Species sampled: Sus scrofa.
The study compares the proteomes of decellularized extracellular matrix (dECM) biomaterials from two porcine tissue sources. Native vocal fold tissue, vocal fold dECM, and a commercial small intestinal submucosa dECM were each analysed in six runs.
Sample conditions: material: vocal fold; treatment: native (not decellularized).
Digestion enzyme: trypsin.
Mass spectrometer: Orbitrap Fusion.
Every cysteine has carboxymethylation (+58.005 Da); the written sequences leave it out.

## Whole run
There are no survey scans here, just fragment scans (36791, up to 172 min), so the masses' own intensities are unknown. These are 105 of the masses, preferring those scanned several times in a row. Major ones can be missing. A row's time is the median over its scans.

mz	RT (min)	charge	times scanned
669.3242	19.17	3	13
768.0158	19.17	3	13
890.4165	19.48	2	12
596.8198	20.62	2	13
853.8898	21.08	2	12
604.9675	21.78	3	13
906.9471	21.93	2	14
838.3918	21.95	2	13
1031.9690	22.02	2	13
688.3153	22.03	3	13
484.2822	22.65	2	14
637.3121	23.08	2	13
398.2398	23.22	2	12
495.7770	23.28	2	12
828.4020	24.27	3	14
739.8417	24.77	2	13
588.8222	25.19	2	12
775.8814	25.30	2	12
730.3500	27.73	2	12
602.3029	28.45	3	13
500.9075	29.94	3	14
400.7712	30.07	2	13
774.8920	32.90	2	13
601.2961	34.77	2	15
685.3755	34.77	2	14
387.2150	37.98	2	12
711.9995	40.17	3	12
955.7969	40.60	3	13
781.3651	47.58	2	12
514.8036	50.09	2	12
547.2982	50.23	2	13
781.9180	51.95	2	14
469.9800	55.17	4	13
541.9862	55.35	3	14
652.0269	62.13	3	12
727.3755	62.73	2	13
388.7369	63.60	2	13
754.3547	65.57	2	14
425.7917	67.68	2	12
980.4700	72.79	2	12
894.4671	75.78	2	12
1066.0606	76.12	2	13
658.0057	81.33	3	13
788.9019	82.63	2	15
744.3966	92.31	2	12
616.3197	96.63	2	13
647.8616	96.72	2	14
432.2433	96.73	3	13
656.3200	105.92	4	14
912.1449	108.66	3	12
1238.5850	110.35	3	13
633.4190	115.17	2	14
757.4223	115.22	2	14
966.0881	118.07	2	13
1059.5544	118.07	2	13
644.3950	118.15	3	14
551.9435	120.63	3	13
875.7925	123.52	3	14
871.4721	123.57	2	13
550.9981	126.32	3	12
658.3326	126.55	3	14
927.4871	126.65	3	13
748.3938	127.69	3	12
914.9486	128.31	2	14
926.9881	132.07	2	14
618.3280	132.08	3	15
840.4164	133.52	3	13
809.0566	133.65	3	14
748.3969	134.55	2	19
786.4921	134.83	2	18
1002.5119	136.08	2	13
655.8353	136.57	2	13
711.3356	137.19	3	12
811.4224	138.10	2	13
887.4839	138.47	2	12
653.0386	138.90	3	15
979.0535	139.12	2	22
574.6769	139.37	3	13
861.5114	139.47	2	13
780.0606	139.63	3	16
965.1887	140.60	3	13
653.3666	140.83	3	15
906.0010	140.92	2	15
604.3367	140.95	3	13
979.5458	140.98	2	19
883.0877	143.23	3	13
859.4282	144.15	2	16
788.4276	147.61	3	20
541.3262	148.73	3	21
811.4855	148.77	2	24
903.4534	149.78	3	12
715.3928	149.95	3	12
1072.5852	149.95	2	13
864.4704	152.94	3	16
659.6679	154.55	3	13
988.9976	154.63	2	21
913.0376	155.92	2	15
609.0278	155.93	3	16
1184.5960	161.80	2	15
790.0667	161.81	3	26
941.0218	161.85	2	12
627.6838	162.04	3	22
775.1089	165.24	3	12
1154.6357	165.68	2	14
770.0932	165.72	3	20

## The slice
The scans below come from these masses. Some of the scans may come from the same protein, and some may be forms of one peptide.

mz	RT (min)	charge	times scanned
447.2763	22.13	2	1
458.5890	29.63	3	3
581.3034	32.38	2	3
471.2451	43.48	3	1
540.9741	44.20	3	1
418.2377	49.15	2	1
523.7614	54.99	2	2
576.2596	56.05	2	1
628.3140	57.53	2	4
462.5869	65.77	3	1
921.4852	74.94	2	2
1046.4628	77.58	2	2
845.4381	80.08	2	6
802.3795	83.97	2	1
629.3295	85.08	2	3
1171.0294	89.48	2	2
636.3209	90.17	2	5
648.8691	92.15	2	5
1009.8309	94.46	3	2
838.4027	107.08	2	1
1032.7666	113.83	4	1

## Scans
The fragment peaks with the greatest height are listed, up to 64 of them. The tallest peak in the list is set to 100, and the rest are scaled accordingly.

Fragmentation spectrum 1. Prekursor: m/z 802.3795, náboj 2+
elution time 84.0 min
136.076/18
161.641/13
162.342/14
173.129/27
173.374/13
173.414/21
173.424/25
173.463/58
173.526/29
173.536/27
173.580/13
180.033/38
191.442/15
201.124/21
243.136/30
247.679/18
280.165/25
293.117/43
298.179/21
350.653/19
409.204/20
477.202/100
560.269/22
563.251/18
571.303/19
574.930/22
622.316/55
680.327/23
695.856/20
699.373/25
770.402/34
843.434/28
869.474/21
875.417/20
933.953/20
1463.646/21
Annotated peaks: 180.033 y1 +C, 293.117 y2 +I, 477.202 y4 +PS, 699.373 b7, 770.402 b8 +A, 869.474 b9 +V, 280.165 int(PSI-18), 298.179 int(PSI)
Best match: AVTEGIQAVEEPSIC
How sure: confident
Also possible: none close
Protein: NADH-ubiquinone oxidoreductase 75 kDa subunit, mitochondrial (NDUFS1, A0A8D1AAL8)

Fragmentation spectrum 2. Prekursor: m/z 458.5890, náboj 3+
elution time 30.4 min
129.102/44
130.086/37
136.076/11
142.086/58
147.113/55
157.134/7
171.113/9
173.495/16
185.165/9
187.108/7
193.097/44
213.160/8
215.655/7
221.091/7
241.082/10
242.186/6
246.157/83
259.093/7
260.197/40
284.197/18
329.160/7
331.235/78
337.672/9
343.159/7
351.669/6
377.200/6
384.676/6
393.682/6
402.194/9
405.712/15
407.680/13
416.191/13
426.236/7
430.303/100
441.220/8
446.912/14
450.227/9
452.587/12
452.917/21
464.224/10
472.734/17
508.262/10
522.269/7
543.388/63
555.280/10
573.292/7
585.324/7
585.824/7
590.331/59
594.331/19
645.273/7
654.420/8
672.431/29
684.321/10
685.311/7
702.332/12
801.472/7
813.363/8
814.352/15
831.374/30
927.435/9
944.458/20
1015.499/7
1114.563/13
Annotated peaks: 147.113 y1 +K, 430.303 y4 +IIG, 215.655 y4(2+), 543.388 y5 +L, 831.374 b7, 944.458 b8 +L, 129.102 y1-18, 130.086 y1-17, 187.108 y2-17, 813.363 b7-18, 814.352 b7-17, 927.435 b8-17, 452.587 p-18(3+), 452.917 p-17(3+), 284.197 int(IIG)
Best match: (+42.01)-MM(+15.99)SLPNVLIIGK
How sure: unlikely
Also possible: (+42.01)-M(+15.99)MSLPNVLIIGK [unlikely]
Protein: Girdin isoform X2 (A0A480VVM2), if the peptide is right

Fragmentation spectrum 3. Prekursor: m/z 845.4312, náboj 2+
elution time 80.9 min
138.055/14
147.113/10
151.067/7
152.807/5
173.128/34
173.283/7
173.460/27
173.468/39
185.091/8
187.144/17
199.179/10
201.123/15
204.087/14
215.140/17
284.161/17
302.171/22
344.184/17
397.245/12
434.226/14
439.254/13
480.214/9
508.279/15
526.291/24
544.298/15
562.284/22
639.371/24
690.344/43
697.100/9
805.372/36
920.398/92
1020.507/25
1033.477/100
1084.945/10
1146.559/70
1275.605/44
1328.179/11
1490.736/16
Annotated peaks: 147.113 y1 +K, 434.226 y4 +DAT, 562.284 y6 +GA, 690.344 y8 +GA, 805.372 y9 +N(+0.98), 920.398 y10 +D, 1033.477 y11 +L, 1146.559 y12 +L, 1275.605 y13 +E, 201.123 b2 +TV, 302.171 b3 +T, 544.298 b5 +LE, 284.161 b3-18, 397.245 b4-18, 526.291 b5-18, 639.371 b6-18, 173.128 a2, 187.144 int(TL-28), 215.140 int(TL), 344.184 int(TLE)
Best match: TVTLELLDN(+0.98)GAGADATK
How sure: confident
Also possible: none close
Protein: Calcium-activated chloride channel regulator 1 (CLCA1, Q9TUB5)

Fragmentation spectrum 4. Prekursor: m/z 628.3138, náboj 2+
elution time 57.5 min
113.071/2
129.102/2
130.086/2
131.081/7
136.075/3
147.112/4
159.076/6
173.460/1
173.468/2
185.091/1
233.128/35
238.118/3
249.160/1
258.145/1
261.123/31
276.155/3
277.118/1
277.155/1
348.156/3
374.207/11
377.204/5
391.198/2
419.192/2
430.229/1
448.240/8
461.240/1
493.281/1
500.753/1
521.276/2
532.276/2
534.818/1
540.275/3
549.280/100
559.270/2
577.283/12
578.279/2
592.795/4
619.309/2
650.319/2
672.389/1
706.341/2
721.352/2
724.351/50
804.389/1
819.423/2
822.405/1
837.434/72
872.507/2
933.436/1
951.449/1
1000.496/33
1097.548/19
Annotated peaks: 147.112 y1 +K, 276.155 y2 +E, 377.204 y3 +T, 448.240 y4 +A, 577.283 y5 +E, 724.351 y6 +F, 837.434 y7 +L, 1000.496 y8 +Y, 500.753 y8(2+), 1097.548 y9 +P, 549.280 y9(2+), 592.795 y10(2+) +S, 159.076 b2 +AS, 419.192 b4 +PY, 532.276 b5 +L, 129.102 y1-18, 130.086 y1-17, 258.145 y2-18, 430.229 y4-18, 559.270 y5-18, 706.341 y6-18, 819.423 y7-18, 540.275 y9-18(2+), 238.118 b3-18, 131.081 a2, 391.198 a4, 619.309 p-18(2+), 185.091 int(SP), 233.128 int(PY-28), 249.160 int(YL-28), 261.123 int(PY), 277.118 int(FE), 277.155 int(YL), 348.156 int(SPY), 374.207 int(PYL), 461.240 int(SPYL), 521.276 int(PYLF), 650.319 int(PYLFE), 721.352 int(PYLFEA), 136.075 immonium Y
Best match: ASPYLFEATEK
How sure: confident
Also possible: none close
Protein: Calcium-activated chloride channel regulator 1 (CLCA1, Q9TUB5)

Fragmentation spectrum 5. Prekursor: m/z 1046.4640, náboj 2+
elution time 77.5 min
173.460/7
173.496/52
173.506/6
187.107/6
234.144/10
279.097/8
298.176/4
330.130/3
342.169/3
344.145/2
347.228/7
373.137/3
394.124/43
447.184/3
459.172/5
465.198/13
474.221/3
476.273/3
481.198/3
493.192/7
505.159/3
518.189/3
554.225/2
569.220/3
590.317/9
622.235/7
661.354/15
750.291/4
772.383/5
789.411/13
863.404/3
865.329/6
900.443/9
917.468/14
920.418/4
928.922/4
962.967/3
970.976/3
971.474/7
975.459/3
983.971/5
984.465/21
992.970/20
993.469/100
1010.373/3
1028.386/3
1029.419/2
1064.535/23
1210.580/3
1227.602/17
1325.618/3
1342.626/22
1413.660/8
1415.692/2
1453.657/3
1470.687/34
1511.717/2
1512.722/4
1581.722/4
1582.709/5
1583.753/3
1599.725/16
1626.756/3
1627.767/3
Annotated peaks: 234.144 y2 +SK, 347.228 y3 +L, 476.273 y4 +E, 590.317 y5 +N, 661.354 y6 +A, 789.411 y7 +Q, 917.468 y8 +Q, 1064.535 y9 +F, 1227.602 y10 +Y, 1342.626 y11 +N(+0.98), 1413.660 y12 +A, 1470.687 y13 +G, 1599.725 y14 +E, 279.097 b2 +YD, 394.124 b3 +D, 493.192 b4 +V, 622.235 b5 +E, 750.291 b7 +GA, 865.329 b8 +N(+0.98), 1028.386 b9 +Y, 772.383 y7-17, 900.443 y8-17, 1210.580 y10-17, 1453.657 y13-17, 1581.722 y14-18, 1582.709 y14-17, 1010.373 b9-18, 465.198 a4, 330.130 int(DDV), 344.145 int(DVE), 373.137 int(EGAN(+0.98)), 459.172 int(DDVE), 554.225 int(N(+0.98)YFQ)
Best match: YDDVEGAN(+0.98)YFQQANELSK
How sure: confident
Also possible: none close
Protein: NADH-ubiquinone oxidoreductase 75 kDa subunit, mitochondrial (NDUFS1, A0A8D1AAL8)

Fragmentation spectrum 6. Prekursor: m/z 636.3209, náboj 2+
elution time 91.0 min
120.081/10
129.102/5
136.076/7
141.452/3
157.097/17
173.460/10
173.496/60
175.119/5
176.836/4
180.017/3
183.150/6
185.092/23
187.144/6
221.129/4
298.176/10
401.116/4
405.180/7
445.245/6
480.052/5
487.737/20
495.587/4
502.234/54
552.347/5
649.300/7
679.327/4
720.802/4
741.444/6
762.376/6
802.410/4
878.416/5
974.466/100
Annotated peaks: 405.180 y3 +PCK, 502.234 y4 +P, 649.300 y5 +F, 762.376 y6 +L, 974.466 y8 +PD, 487.737 y8(2+), 185.092 b2 +SP, 298.176 b3 +I, 129.102 y1-18, 157.097 a2, 120.081 immonium F
Best match: SPIPDLFPPCK
How sure: confident
Also possible: none close
Protein: Calcium-activated chloride channel regulator 1 (CLCA1, Q9TUB5)

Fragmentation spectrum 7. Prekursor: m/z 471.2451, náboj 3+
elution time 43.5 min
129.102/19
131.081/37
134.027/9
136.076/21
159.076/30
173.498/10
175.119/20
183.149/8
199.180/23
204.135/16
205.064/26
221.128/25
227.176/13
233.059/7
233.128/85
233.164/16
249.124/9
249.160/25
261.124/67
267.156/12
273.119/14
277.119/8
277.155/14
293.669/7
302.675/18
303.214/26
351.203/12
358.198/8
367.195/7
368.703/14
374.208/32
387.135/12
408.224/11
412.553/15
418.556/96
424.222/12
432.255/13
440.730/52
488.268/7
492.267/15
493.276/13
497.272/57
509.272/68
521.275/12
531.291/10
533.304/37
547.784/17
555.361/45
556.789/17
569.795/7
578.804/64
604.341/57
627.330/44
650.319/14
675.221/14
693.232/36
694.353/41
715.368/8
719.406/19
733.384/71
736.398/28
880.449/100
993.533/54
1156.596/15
Against scan 4, this peptide measures about 156.10 Da heavier. Recurring here: scan 4's b2. Moved by the same mass: that scan's y1 to 303.214 (y2 here), y2 to 432.255 (y3 here), y3 to 533.304 (y4 here), y4 to 604.341 (y5 here), y5 to 733.384 (y6 here).
Annotated peaks: 175.119 y1 +R, 303.214 y2 +K, 432.255 y3 +E, 533.304 y4 +T, 267.156 y4(2+), 604.341 y5 +A, 302.675 y5(2+), 733.384 y6 +E, 367.195 y6(2+), 880.449 y7 +F, 440.730 y7(2+), 993.533 y8 +L, 497.272 y8(2+), 1156.596 y9 +Y, 578.804 y9(2+), 627.330 y10(2+) +P, 418.556 y10(3+), 159.076 b2 +AS, 293.669 y5-18(2+), 715.368 y6-18, 488.268 y8-18(2+), 569.795 y9-18(2+), 131.081 a2, 233.128 int(PY-28), 249.124 int(FE-28), 249.160 int(YL-28), 261.124 int(PY), 277.119 int(FE), 277.155 int(YL), 374.208 int(PYL), 424.222 int(YLF), 521.275 int(PYLF), 650.319 int(PYLFE), 136.076 immonium Y
Best match: ASPYLFEATEKR
How sure: confident
Also possible: none close
Protein: Calcium-activated chloride channel regulator 1 (CLCA1, Q9TUB5)
Likely interfering peptide: CAGCKNPITGFGK, charge 3, m/z 471.22; its peaks: 204.135 y2, 233.059 b2, 351.203 y3, 408.224 y4, 509.272 y5, 693.232 b6, 719.406 y7

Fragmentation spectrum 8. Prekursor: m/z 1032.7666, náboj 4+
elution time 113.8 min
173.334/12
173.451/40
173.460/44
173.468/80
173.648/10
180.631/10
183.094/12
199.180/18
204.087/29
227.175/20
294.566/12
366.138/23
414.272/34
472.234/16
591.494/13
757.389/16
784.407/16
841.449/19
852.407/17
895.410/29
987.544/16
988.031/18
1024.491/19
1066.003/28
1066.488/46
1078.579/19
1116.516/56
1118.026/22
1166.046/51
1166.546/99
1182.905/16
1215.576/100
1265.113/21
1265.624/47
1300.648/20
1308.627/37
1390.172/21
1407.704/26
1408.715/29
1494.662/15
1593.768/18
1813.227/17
Annotated peaks: 1300.648 y11, 1066.003 y19(2+), 1116.516 y20(2+) +T, 1166.046 y21(2+) +V, 1215.576 y22(2+) +V, 1265.113 y23(2+) +V, 1308.627 y24(2+) +S, 1390.172 y25(2+) +Y, 227.175 b2 +II, 1078.579 b10, 841.449 b16-17(2+), 199.180 a2, 1166.546 y21(2+) isotope, 1265.624 y23(2+) isotope
Best match: IILKDPGPEDLGTYSVVVTDADEEISASHTLTQEELDK
How sure: probable
Also possible: none close
Protein: Myomesin-3 (MYOM3, A0A4X1VWS4)

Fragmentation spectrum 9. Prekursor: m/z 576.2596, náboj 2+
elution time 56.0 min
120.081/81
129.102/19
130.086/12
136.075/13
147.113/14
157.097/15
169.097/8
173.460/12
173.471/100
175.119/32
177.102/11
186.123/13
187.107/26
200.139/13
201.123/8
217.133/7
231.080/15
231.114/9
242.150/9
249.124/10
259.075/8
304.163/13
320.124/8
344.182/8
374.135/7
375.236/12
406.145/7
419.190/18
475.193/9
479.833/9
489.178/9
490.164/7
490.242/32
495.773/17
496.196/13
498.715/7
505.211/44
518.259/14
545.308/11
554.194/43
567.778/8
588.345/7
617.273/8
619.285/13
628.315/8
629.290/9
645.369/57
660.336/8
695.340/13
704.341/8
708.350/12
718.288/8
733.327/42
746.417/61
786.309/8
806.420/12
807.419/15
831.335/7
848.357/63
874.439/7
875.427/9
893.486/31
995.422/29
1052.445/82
Annotated peaks: 175.119 y1 +R, 490.242 y3 +WE, 619.285 y4 +E, 733.327 y5 +N, 995.422 y7 +FD, 1052.445 y8 +G, 157.097 b2 +VG, 304.163 b3 +F, 419.190 b4 +D, 848.357 b7 +NEW, 831.335 b7-17, 129.102 a2, 320.124 int(GFD), 120.081 immonium F
Best match: VGFDNEWER
How sure: confident
Also possible: none close
Protein: Myomesin-3 (MYOM3, A0A4X1VWS4)
Likely interfering peptide: CPFTGNVSIR, charge 2, m/z 576.28; its peaks: 259.075 b2, 375.236 y3, 406.145 b3, 588.345 y5, 645.369 y6, 746.417 y7, 893.486 y8

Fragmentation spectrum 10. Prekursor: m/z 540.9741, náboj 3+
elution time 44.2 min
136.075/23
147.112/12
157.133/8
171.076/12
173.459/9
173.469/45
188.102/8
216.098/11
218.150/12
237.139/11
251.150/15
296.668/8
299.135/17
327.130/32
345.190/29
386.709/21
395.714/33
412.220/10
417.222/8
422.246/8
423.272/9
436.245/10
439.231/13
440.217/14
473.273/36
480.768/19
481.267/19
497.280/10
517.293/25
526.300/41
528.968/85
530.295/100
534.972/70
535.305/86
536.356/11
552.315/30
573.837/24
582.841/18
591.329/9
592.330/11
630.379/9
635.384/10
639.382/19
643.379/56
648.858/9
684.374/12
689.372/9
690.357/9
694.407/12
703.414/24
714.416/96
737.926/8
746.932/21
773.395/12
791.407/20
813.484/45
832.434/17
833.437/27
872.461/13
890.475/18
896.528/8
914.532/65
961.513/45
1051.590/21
Annotated peaks: 147.112 y1 +K, 218.150 y2 +A, 473.273 y5 +PSA, 237.139 y5(2+), 530.295 y6 +G, 643.379 y7 +L, 714.416 y8 +A, 813.484 y9 +V, 914.532 y10 +T, 1051.590 y11 +H, 526.300 y11(2+), 582.841 y12(2+) +I, 639.382 y13(2+) +I, 703.414 y15(2+) +GA, 746.932 y16(2+) +S, 216.098 b2 +QS, 896.528 y10-18, 517.293 y11-18(2+), 573.837 y12-18(2+), 630.379 y13-18(2+), 694.407 y15-18(2+), 737.926 y16-18(2+), 327.130 b4-17, 439.231 b5-18, 440.217 b5-17, 552.315 b6-18, 689.372 b7-18, 690.357 b7-17, 345.190 b7-18(2+), 791.407 b8-17, 395.714 b8-18(2+), 890.475 b9-17, 961.513 b10-17, 480.768 b10-18(2+), 188.102 a2, 534.972 p-18(3+), 251.150 int(IH), 481.267 b10-18(2+) isotope, 535.305 p-18(3+) isotope
Best match: QSGAIIHTVALGPSAAK
How sure: confident
Also possible: none close
Protein: a variant or close relative of Calcium-activated chloride channel regulator 1 (CLCA1, Q9TUB5)

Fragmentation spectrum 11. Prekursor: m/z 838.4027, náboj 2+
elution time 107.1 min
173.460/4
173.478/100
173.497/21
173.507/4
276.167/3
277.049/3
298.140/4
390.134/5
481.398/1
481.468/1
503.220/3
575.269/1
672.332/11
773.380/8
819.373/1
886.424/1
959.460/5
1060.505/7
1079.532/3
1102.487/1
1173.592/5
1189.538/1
Annotated peaks: 276.167 y2 +TR, 672.332 y6, 773.380 y7 +T, 959.460 y8 +W, 1060.505 y9 +T, 1173.592 y10 +L, 277.049 b2 +DC, 390.134 b3 +L, 503.220 b4 +I
Best match: DCLILTWTPPSDTR
How sure: confident
Also possible: none close
Protein: Myomesin-3 (MYOM3, A0A4X1VWS4)

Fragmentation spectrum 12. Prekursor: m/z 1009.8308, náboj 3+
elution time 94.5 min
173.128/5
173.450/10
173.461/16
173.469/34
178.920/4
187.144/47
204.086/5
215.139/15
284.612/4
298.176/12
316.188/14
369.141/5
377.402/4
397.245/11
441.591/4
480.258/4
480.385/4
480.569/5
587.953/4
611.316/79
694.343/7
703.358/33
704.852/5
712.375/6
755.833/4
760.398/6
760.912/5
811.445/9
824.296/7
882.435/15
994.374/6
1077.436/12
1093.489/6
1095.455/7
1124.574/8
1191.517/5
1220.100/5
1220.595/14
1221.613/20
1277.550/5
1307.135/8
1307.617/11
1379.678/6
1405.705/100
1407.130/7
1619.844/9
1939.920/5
Annotated peaks: 712.375 y6, 811.445 y7 +V, 1124.574 y10 +PTD, 1221.613 y11 +P, 611.316 y11(2+), 1405.705 y13 +PS, 703.358 y13(2+), 1619.844 y15 +TI, 1307.135 y24(2+), 215.139 b2 +TI, 316.188 b3 +T, 298.176 b3-18, 397.245 b4-18, 187.144 a2
Best match: TITVSTDDFEEAVTIPSPPTDVHASEIR
How sure: probable
Also possible: none close
Protein: Myomesin-3 (MYOM3, A0A4X1VWS4)

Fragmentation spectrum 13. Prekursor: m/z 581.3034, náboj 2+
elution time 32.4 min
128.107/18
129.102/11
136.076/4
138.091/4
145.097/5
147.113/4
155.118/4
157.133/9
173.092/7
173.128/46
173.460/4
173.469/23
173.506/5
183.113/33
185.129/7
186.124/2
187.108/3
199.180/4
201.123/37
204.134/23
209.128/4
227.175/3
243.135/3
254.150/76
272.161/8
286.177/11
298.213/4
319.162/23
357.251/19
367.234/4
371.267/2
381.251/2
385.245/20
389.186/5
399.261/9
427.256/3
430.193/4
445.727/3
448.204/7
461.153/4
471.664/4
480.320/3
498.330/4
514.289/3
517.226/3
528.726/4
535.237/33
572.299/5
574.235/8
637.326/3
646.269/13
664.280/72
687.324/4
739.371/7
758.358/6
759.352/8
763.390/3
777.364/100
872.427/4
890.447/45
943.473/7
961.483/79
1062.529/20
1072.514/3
Annotated peaks: 147.113 y1 +K, 204.134 y2 +G, 319.162 y3 +N(+0.98), 448.204 y4 +E, 535.237 y5 +S, 664.280 y6 +E, 777.364 y7 +I, 389.186 y7(2+), 890.447 y8 +L, 445.727 y8(2+), 961.483 y9 +A, 1062.529 y10 +T, 201.123 b2 +VT, 272.161 b3 +A, 385.245 b4 +L, 498.330 b5 +I, 129.102 y1-18, 186.124 y2-18, 187.108 y2-17, 430.193 y4-18, 517.226 y5-18, 646.269 y6-18, 759.352 y7-18, 943.473 y9-18, 183.113 b2-18, 254.150 b3-18, 367.234 b4-18, 480.320 b5-18, 173.128 a2, 357.251 a4, 572.299 p-18(2+), 145.097 int(TA-28), 157.133 int(AL-28), 173.092 int(TA), 185.129 int(AL), 199.180 int(LI-28), 227.175 int(LI), 243.135 int(IE), 286.177 int(TAL), 298.213 int(ALI), 399.261 int(TALI), 427.256 int(ALIE), 461.153 int(ESEN(+0.98))
Best match: VTALIESEN(+0.98)GK
How sure: confident
Also possible: none close
Protein: Calcium-activated chloride channel regulator 1 (CLCA1, Q9TUB5)

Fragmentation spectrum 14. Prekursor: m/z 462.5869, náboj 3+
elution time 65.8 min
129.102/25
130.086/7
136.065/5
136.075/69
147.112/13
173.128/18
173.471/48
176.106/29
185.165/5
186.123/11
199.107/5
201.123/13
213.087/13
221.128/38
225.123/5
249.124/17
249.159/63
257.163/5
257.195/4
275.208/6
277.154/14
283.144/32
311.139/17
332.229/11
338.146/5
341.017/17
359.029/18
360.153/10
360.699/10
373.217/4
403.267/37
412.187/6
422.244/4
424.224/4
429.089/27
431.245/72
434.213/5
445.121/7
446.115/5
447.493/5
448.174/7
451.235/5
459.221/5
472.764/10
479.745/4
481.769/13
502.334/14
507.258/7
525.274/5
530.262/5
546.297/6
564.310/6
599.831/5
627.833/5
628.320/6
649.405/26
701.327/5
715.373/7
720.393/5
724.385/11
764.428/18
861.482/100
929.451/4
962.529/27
Annotated peaks: 147.112 y1 +K, 275.208 y2 +K, 332.229 y3 +G, 403.267 y4 +A, 502.334 y5 +V, 649.405 y6 +F, 764.428 y7 +D, 861.482 y8 +P, 431.245 y8(2+), 962.529 y9 +T, 481.769 y9(2+), 277.154 b2 +IY, 424.224 b3 +F, 525.274 b4 +T, 129.102 y1-18, 130.086 y1-17, 257.195 y2-18, 422.244 y8-18(2+), 472.764 y9-18(2+), 546.297 y10-18(2+), 627.833 y11-18(2+), 628.320 y11-17(2+), 507.258 b4-18, 249.159 a2, 186.123 int(GK), 199.107 int(TP), 213.087 int(PD), 221.128 int(FT-28), 249.124 int(FT), 257.163 int(AGK), 283.144 int(YF-28), 311.139 int(YF), 360.153 int(PDF), 412.187 int(YFT), 459.221 int(PDFV), 530.262 int(PDFVA), 136.075 immonium Y
Best match: IYFTPDFVAGKK
How sure: confident
Also possible: none close
Protein: Calcium-activated chloride channel regulator 1 (CLCA1, Q9TUB5)

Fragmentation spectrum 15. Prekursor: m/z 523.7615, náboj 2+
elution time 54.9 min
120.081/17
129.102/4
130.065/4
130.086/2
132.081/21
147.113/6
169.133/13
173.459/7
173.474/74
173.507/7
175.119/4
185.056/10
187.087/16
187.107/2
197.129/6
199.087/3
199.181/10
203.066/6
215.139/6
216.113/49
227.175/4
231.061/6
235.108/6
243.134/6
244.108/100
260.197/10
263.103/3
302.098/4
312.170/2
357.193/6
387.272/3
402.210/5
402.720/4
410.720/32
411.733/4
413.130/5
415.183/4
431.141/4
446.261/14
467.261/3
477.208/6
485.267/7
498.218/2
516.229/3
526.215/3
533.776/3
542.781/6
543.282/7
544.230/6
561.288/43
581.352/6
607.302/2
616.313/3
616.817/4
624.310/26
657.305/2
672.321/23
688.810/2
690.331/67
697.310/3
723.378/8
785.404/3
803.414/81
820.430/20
Annotated peaks: 147.113 y1 +K, 260.197 y2 +I, 446.261 y4 +GE, 561.288 y5 +N(+0.98), 690.331 y6 +E, 803.414 y7 +I, 402.210 y7(2+), 244.108 b2 +GW, 357.193 b3 +I, 129.102 y1-18, 130.086 y1-17, 543.282 y5-18, 672.321 y6-18, 785.404 y7-18, 216.113 a2, 215.139 int(IE-28), 243.134 int(IE), 302.098 int(EN(+0.98)G), 415.183 int(IEN(+0.98)G), 431.141 int(EN(+0.98)GE)
Best match: GWIEN(+0.98)GEIK
How sure: confident
Also possible: none close
Protein: Calcium-activated chloride channel regulator 1 (CLCA1, Q9TUB5)

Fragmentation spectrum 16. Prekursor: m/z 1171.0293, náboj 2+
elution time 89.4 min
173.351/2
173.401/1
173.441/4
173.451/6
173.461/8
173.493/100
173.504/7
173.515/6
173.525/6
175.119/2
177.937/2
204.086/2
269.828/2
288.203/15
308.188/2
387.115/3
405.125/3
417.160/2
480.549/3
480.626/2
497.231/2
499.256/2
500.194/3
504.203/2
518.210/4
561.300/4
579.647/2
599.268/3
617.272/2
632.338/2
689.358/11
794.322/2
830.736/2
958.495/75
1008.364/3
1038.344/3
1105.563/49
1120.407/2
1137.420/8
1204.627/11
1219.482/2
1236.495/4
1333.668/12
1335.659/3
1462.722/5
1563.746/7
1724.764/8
Annotated peaks: 175.119 y1 +R, 288.203 y2 +L, 561.300 y5 +GTD, 632.338 y6 +A, 689.358 y7 +G, 958.495 y10 +PTA, 1105.563 y11 +F, 1204.627 y12 +V, 1333.668 y13 +E, 1462.722 y14 +E, 1563.746 y15 +T, 1724.764 y16 +C, 417.160 b4, 504.203 b5 +S, 617.272 b6 +L, 1008.364 b9 +CTE, 1137.420 b10 +E, 1236.495 b11 +V, 599.268 b6-18, 405.125 int(DSDS)
Best match: VDSDSLCTEEVFPTAGAGTDLR
How sure: confident
Also possible: none close
Protein: NADH-ubiquinone oxidoreductase 75 kDa subunit, mitochondrial (NDUFS1, A0A8D1AAL8)

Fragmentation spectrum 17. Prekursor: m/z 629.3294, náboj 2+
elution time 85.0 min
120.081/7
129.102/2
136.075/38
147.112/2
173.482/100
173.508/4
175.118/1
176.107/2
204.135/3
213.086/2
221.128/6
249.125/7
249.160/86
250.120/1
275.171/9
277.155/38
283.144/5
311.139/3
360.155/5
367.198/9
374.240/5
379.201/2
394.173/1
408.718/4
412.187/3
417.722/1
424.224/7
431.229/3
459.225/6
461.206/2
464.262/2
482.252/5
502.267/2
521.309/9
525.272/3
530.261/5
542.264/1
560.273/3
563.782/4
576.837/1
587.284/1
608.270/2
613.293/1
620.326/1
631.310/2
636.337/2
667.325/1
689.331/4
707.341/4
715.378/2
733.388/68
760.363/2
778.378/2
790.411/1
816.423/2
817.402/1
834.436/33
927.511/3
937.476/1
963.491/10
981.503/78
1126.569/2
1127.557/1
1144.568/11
Compared with scan 14, this peptide measures about 128.09 Da lighter. The peaks in common include that scan's b2, b3, b4 and y1. Moved by the same mass: scan 14's y3 to 204.135 (y2 here), y4 to 275.171 (y3 here), y5 to 374.240 (y4 here), y6 to 521.309 (y5 here), y7 to 636.337 (y6 here).
Annotated peaks: 147.112 y1 +K, 204.135 y2 +G, 275.171 y3 +A, 374.240 y4 +V, 521.309 y5 +F, 636.337 y6 +D, 733.388 y7 +P, 367.198 y7(2+), 834.436 y8 +T, 417.722 y8(2+), 981.503 y9 +F, 1144.568 y10 +Y, 277.155 b2 +IY, 424.224 b3 +F, 525.272 b4 +T, 129.102 y1-18, 715.378 y7-18, 816.423 y8-18, 817.402 y8-17, 408.718 y8-18(2+), 963.491 y9-18, 482.252 y9-18(2+), 563.782 y10-18(2+), 249.160 a2, 620.326 p-18(2+), 213.086 int(PD), 221.128 int(FT-28), 249.125 int(FT), 283.144 int(YF-28), 311.139 int(YF), 360.155 int(PDF), 412.187 int(YFT), 459.225 int(PDFV), 461.206 int(FTPD), 530.261 int(PDFVA), 587.284 int(PDFVAG), 120.081 immonium F, 136.075 immonium Y
Best match: IYFTPDFVAGK
How sure: confident
Also possible: none close
Protein: Calcium-activated chloride channel regulator 1 (CLCA1, Q9TUB5)

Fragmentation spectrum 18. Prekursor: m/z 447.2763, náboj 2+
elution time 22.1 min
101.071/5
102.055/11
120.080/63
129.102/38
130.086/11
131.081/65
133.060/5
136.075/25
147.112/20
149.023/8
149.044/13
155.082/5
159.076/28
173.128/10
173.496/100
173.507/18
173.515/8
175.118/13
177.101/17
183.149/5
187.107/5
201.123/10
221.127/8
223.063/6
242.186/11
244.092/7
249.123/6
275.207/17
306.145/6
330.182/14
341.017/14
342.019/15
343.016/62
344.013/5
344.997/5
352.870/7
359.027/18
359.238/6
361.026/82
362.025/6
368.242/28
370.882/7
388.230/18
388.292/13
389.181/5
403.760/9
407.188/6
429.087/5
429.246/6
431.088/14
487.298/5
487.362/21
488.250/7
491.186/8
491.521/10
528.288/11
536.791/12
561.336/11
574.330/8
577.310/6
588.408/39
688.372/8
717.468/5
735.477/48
Annotated peaks: 147.112 y1 +K, 275.207 y2 +K, 388.292 y3 +I, 487.362 y4 +V, 588.408 y5 +T, 735.477 y6 +F, 368.242 y6(2+), 403.760 y7(2+) +A, 159.076 b2 +SA, 306.145 b3 +F, 407.188 b4 +T, 129.102 y1-18, 130.086 y1-17, 717.468 y6-18, 359.238 y6-18(2+), 389.181 b4-18, 488.250 b5-18, 131.081 a2, 120.080 immonium F
Best match: SAFTVIKK
How sure: possible
Also possible: SAFTVLKK [possible]
Protein: Calcium-activated chloride channel regulator 1 (CLCA1, Q9TUB5) (or a close relative)

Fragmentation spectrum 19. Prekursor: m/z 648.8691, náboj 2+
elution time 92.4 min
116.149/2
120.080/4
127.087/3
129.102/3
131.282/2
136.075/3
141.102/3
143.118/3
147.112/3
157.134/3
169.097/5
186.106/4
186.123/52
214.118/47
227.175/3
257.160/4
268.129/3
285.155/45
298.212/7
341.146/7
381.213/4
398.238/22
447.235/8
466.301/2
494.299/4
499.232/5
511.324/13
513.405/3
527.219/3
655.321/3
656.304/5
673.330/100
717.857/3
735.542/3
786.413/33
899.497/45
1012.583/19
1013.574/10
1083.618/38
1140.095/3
Annotated peaks: 147.112 y1 +K, 447.235 y3 +NW, 673.330 y5 +PE, 786.413 y6 +I, 899.497 y7 +L, 1012.583 y8 +I, 1083.618 y9 +A, 214.118 b2 +NV, 285.155 b3 +A, 398.238 b4 +I, 511.324 b5 +L, 129.102 y1-18, 655.321 y5-18, 656.304 y5-17, 268.129 b3-17, 381.213 b4-17, 494.299 b5-17, 186.123 a2, 257.160 a3, 227.175 int(IL), 298.212 int(AIL), 341.146 int(PEN)
Best match: NVAILIPENWK
How sure: confident
Also possible: none close
Protein: a variant or close relative of Calcium-activated chloride channel regulator 1 (CLCA1, Q9TUB5)

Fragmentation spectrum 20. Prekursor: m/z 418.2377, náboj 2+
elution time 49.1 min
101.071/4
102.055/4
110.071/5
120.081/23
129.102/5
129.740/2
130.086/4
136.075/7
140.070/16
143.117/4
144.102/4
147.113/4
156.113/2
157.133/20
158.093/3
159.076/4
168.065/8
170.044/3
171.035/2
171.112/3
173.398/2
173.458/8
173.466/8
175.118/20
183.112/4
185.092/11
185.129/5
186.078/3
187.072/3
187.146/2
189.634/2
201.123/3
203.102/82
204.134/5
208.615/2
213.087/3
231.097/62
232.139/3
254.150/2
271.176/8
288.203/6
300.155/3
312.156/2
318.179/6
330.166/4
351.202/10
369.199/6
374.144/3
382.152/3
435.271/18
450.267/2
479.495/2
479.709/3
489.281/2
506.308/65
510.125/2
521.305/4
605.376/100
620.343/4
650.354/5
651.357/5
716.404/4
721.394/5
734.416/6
Annotated peaks: 175.118 y1 +R, 288.203 y2 +L, 435.271 y3 +F, 506.308 y4 +A, 605.376 y5 +V, 734.416 y6 +E, 231.097 b2 +TE, 330.166 b3 +V, 158.093 y1-17, 271.176 y2-17, 489.281 y4-17, 716.404 y6-18, 213.087 b2-18, 312.156 b3-18, 203.102 a2, 143.117 int(VA-28), 171.112 int(VA), 300.155 int(EVA), 318.179 int(VAF), 102.055 immonium E, 120.081 immonium F
Best match: TEVAFLR
How sure: confident
Also possible: none close
Protein: Myomesin-3 (MYOM3, A0A4X1VWS4)

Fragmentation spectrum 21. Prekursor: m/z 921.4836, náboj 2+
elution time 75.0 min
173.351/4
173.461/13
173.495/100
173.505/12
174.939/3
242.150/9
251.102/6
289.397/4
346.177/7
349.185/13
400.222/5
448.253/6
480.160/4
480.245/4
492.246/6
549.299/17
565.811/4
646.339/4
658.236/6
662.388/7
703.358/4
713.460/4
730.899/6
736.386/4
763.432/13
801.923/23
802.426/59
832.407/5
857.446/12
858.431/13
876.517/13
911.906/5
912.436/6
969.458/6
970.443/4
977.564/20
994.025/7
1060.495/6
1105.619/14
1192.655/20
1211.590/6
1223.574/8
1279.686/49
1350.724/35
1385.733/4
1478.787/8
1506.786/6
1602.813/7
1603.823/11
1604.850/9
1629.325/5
Annotated peaks: 349.185 y3 +SSR, 448.253 y4 +V, 549.299 y5 +T, 662.388 y6 +L, 763.432 y7 +T, 876.517 y8 +L, 977.564 y9 +T, 1105.619 y10 +Q, 1192.655 y11 +S, 1279.686 y12 +S, 1350.724 y13 +A, 1478.787 y14 +Q, 251.102 b2 +YS, 492.246 b4 +LQ, 346.177 b3-18, 400.222 int(SLQA)
Best match: YSLQASSQTLTLTVSSR
How sure: confident
Also possible: none close
Protein: Calcium-activated chloride channel regulator 1 (CLCA1, Q9TUB5)

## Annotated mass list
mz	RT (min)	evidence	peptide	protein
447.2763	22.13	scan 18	SAFTVIKK (I or L uncertain)	CLCA1 (or a close relative)
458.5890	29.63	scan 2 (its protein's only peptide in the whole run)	(+42.01)-MM(+15.99)SLPNVLIIGK (only a guess)	Girdin isoform X2 (A0A480VVM2), if the peptide is right (rests on one peptide)
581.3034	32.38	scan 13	VTALIESEN(+0.98)GK	CLCA1
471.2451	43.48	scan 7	ASPYLFEATEKR	CLCA1
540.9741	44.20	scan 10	QSGAIIHTVALGPSAAK	a variant or close relative of CLCA1
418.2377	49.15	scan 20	TEVAFLR	MYOM3
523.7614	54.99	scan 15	GWIEN(+0.98)GEIK	CLCA1
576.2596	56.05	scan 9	VGFDNEWER	MYOM3
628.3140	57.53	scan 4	ASPYLFEATEK	CLCA1
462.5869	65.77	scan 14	IYFTPDFVAGKK	CLCA1
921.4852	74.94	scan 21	YSLQASSQTLTLTVSSR	CLCA1
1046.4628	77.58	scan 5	YDDVEGAN(+0.98)YFQQANELSK	NDUFS1
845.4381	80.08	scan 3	TVTLELLDN(+0.98)GAGADATK	CLCA1
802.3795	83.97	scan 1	AVTEGIQAVEEPSIC	NDUFS1
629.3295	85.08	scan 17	IYFTPDFVAGK	CLCA1
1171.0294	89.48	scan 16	VDSDSLCTEEVFPTAGAGTDLR	NDUFS1
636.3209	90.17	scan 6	SPIPDLFPPCK	CLCA1
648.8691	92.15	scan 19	NVAILIPENWK	a variant or close relative of CLCA1
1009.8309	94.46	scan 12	TITVSTDDFEEAVTIPSPPTDVHASEIR	MYOM3
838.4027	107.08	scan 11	DCLILTWTPPSDTR	MYOM3
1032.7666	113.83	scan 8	IILKDPGPEDLGTYSVVVTDADEEISASHTLTQEELDK	MYOM3

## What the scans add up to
- Scans 1, 5 and 16: 3 peptides of NADH-ubiquinone oxidoreductase 75 kDa subunit, mitochondrial (NDUFS1, A0A8D1AAL8). These scans cover residues 383-404, 678-695 and 735-749 of its 749 residues.
- Scans 3, 4, 6, 7, 10, 13, 14, 15, 17, 18, 19 and 21: 12 peptides of Calcium-activated chloride channel regulator 1 (CLCA1, Q9TUB5) or of its close relatives.
- Scans 8, 9, 11, 12 and 20: 5 peptides of Myomesin-3 (MYOM3, A0A4X1VWS4). These scans cover residues 102-117, 388-401, 487-514 and 958-995 of its 1464 residues.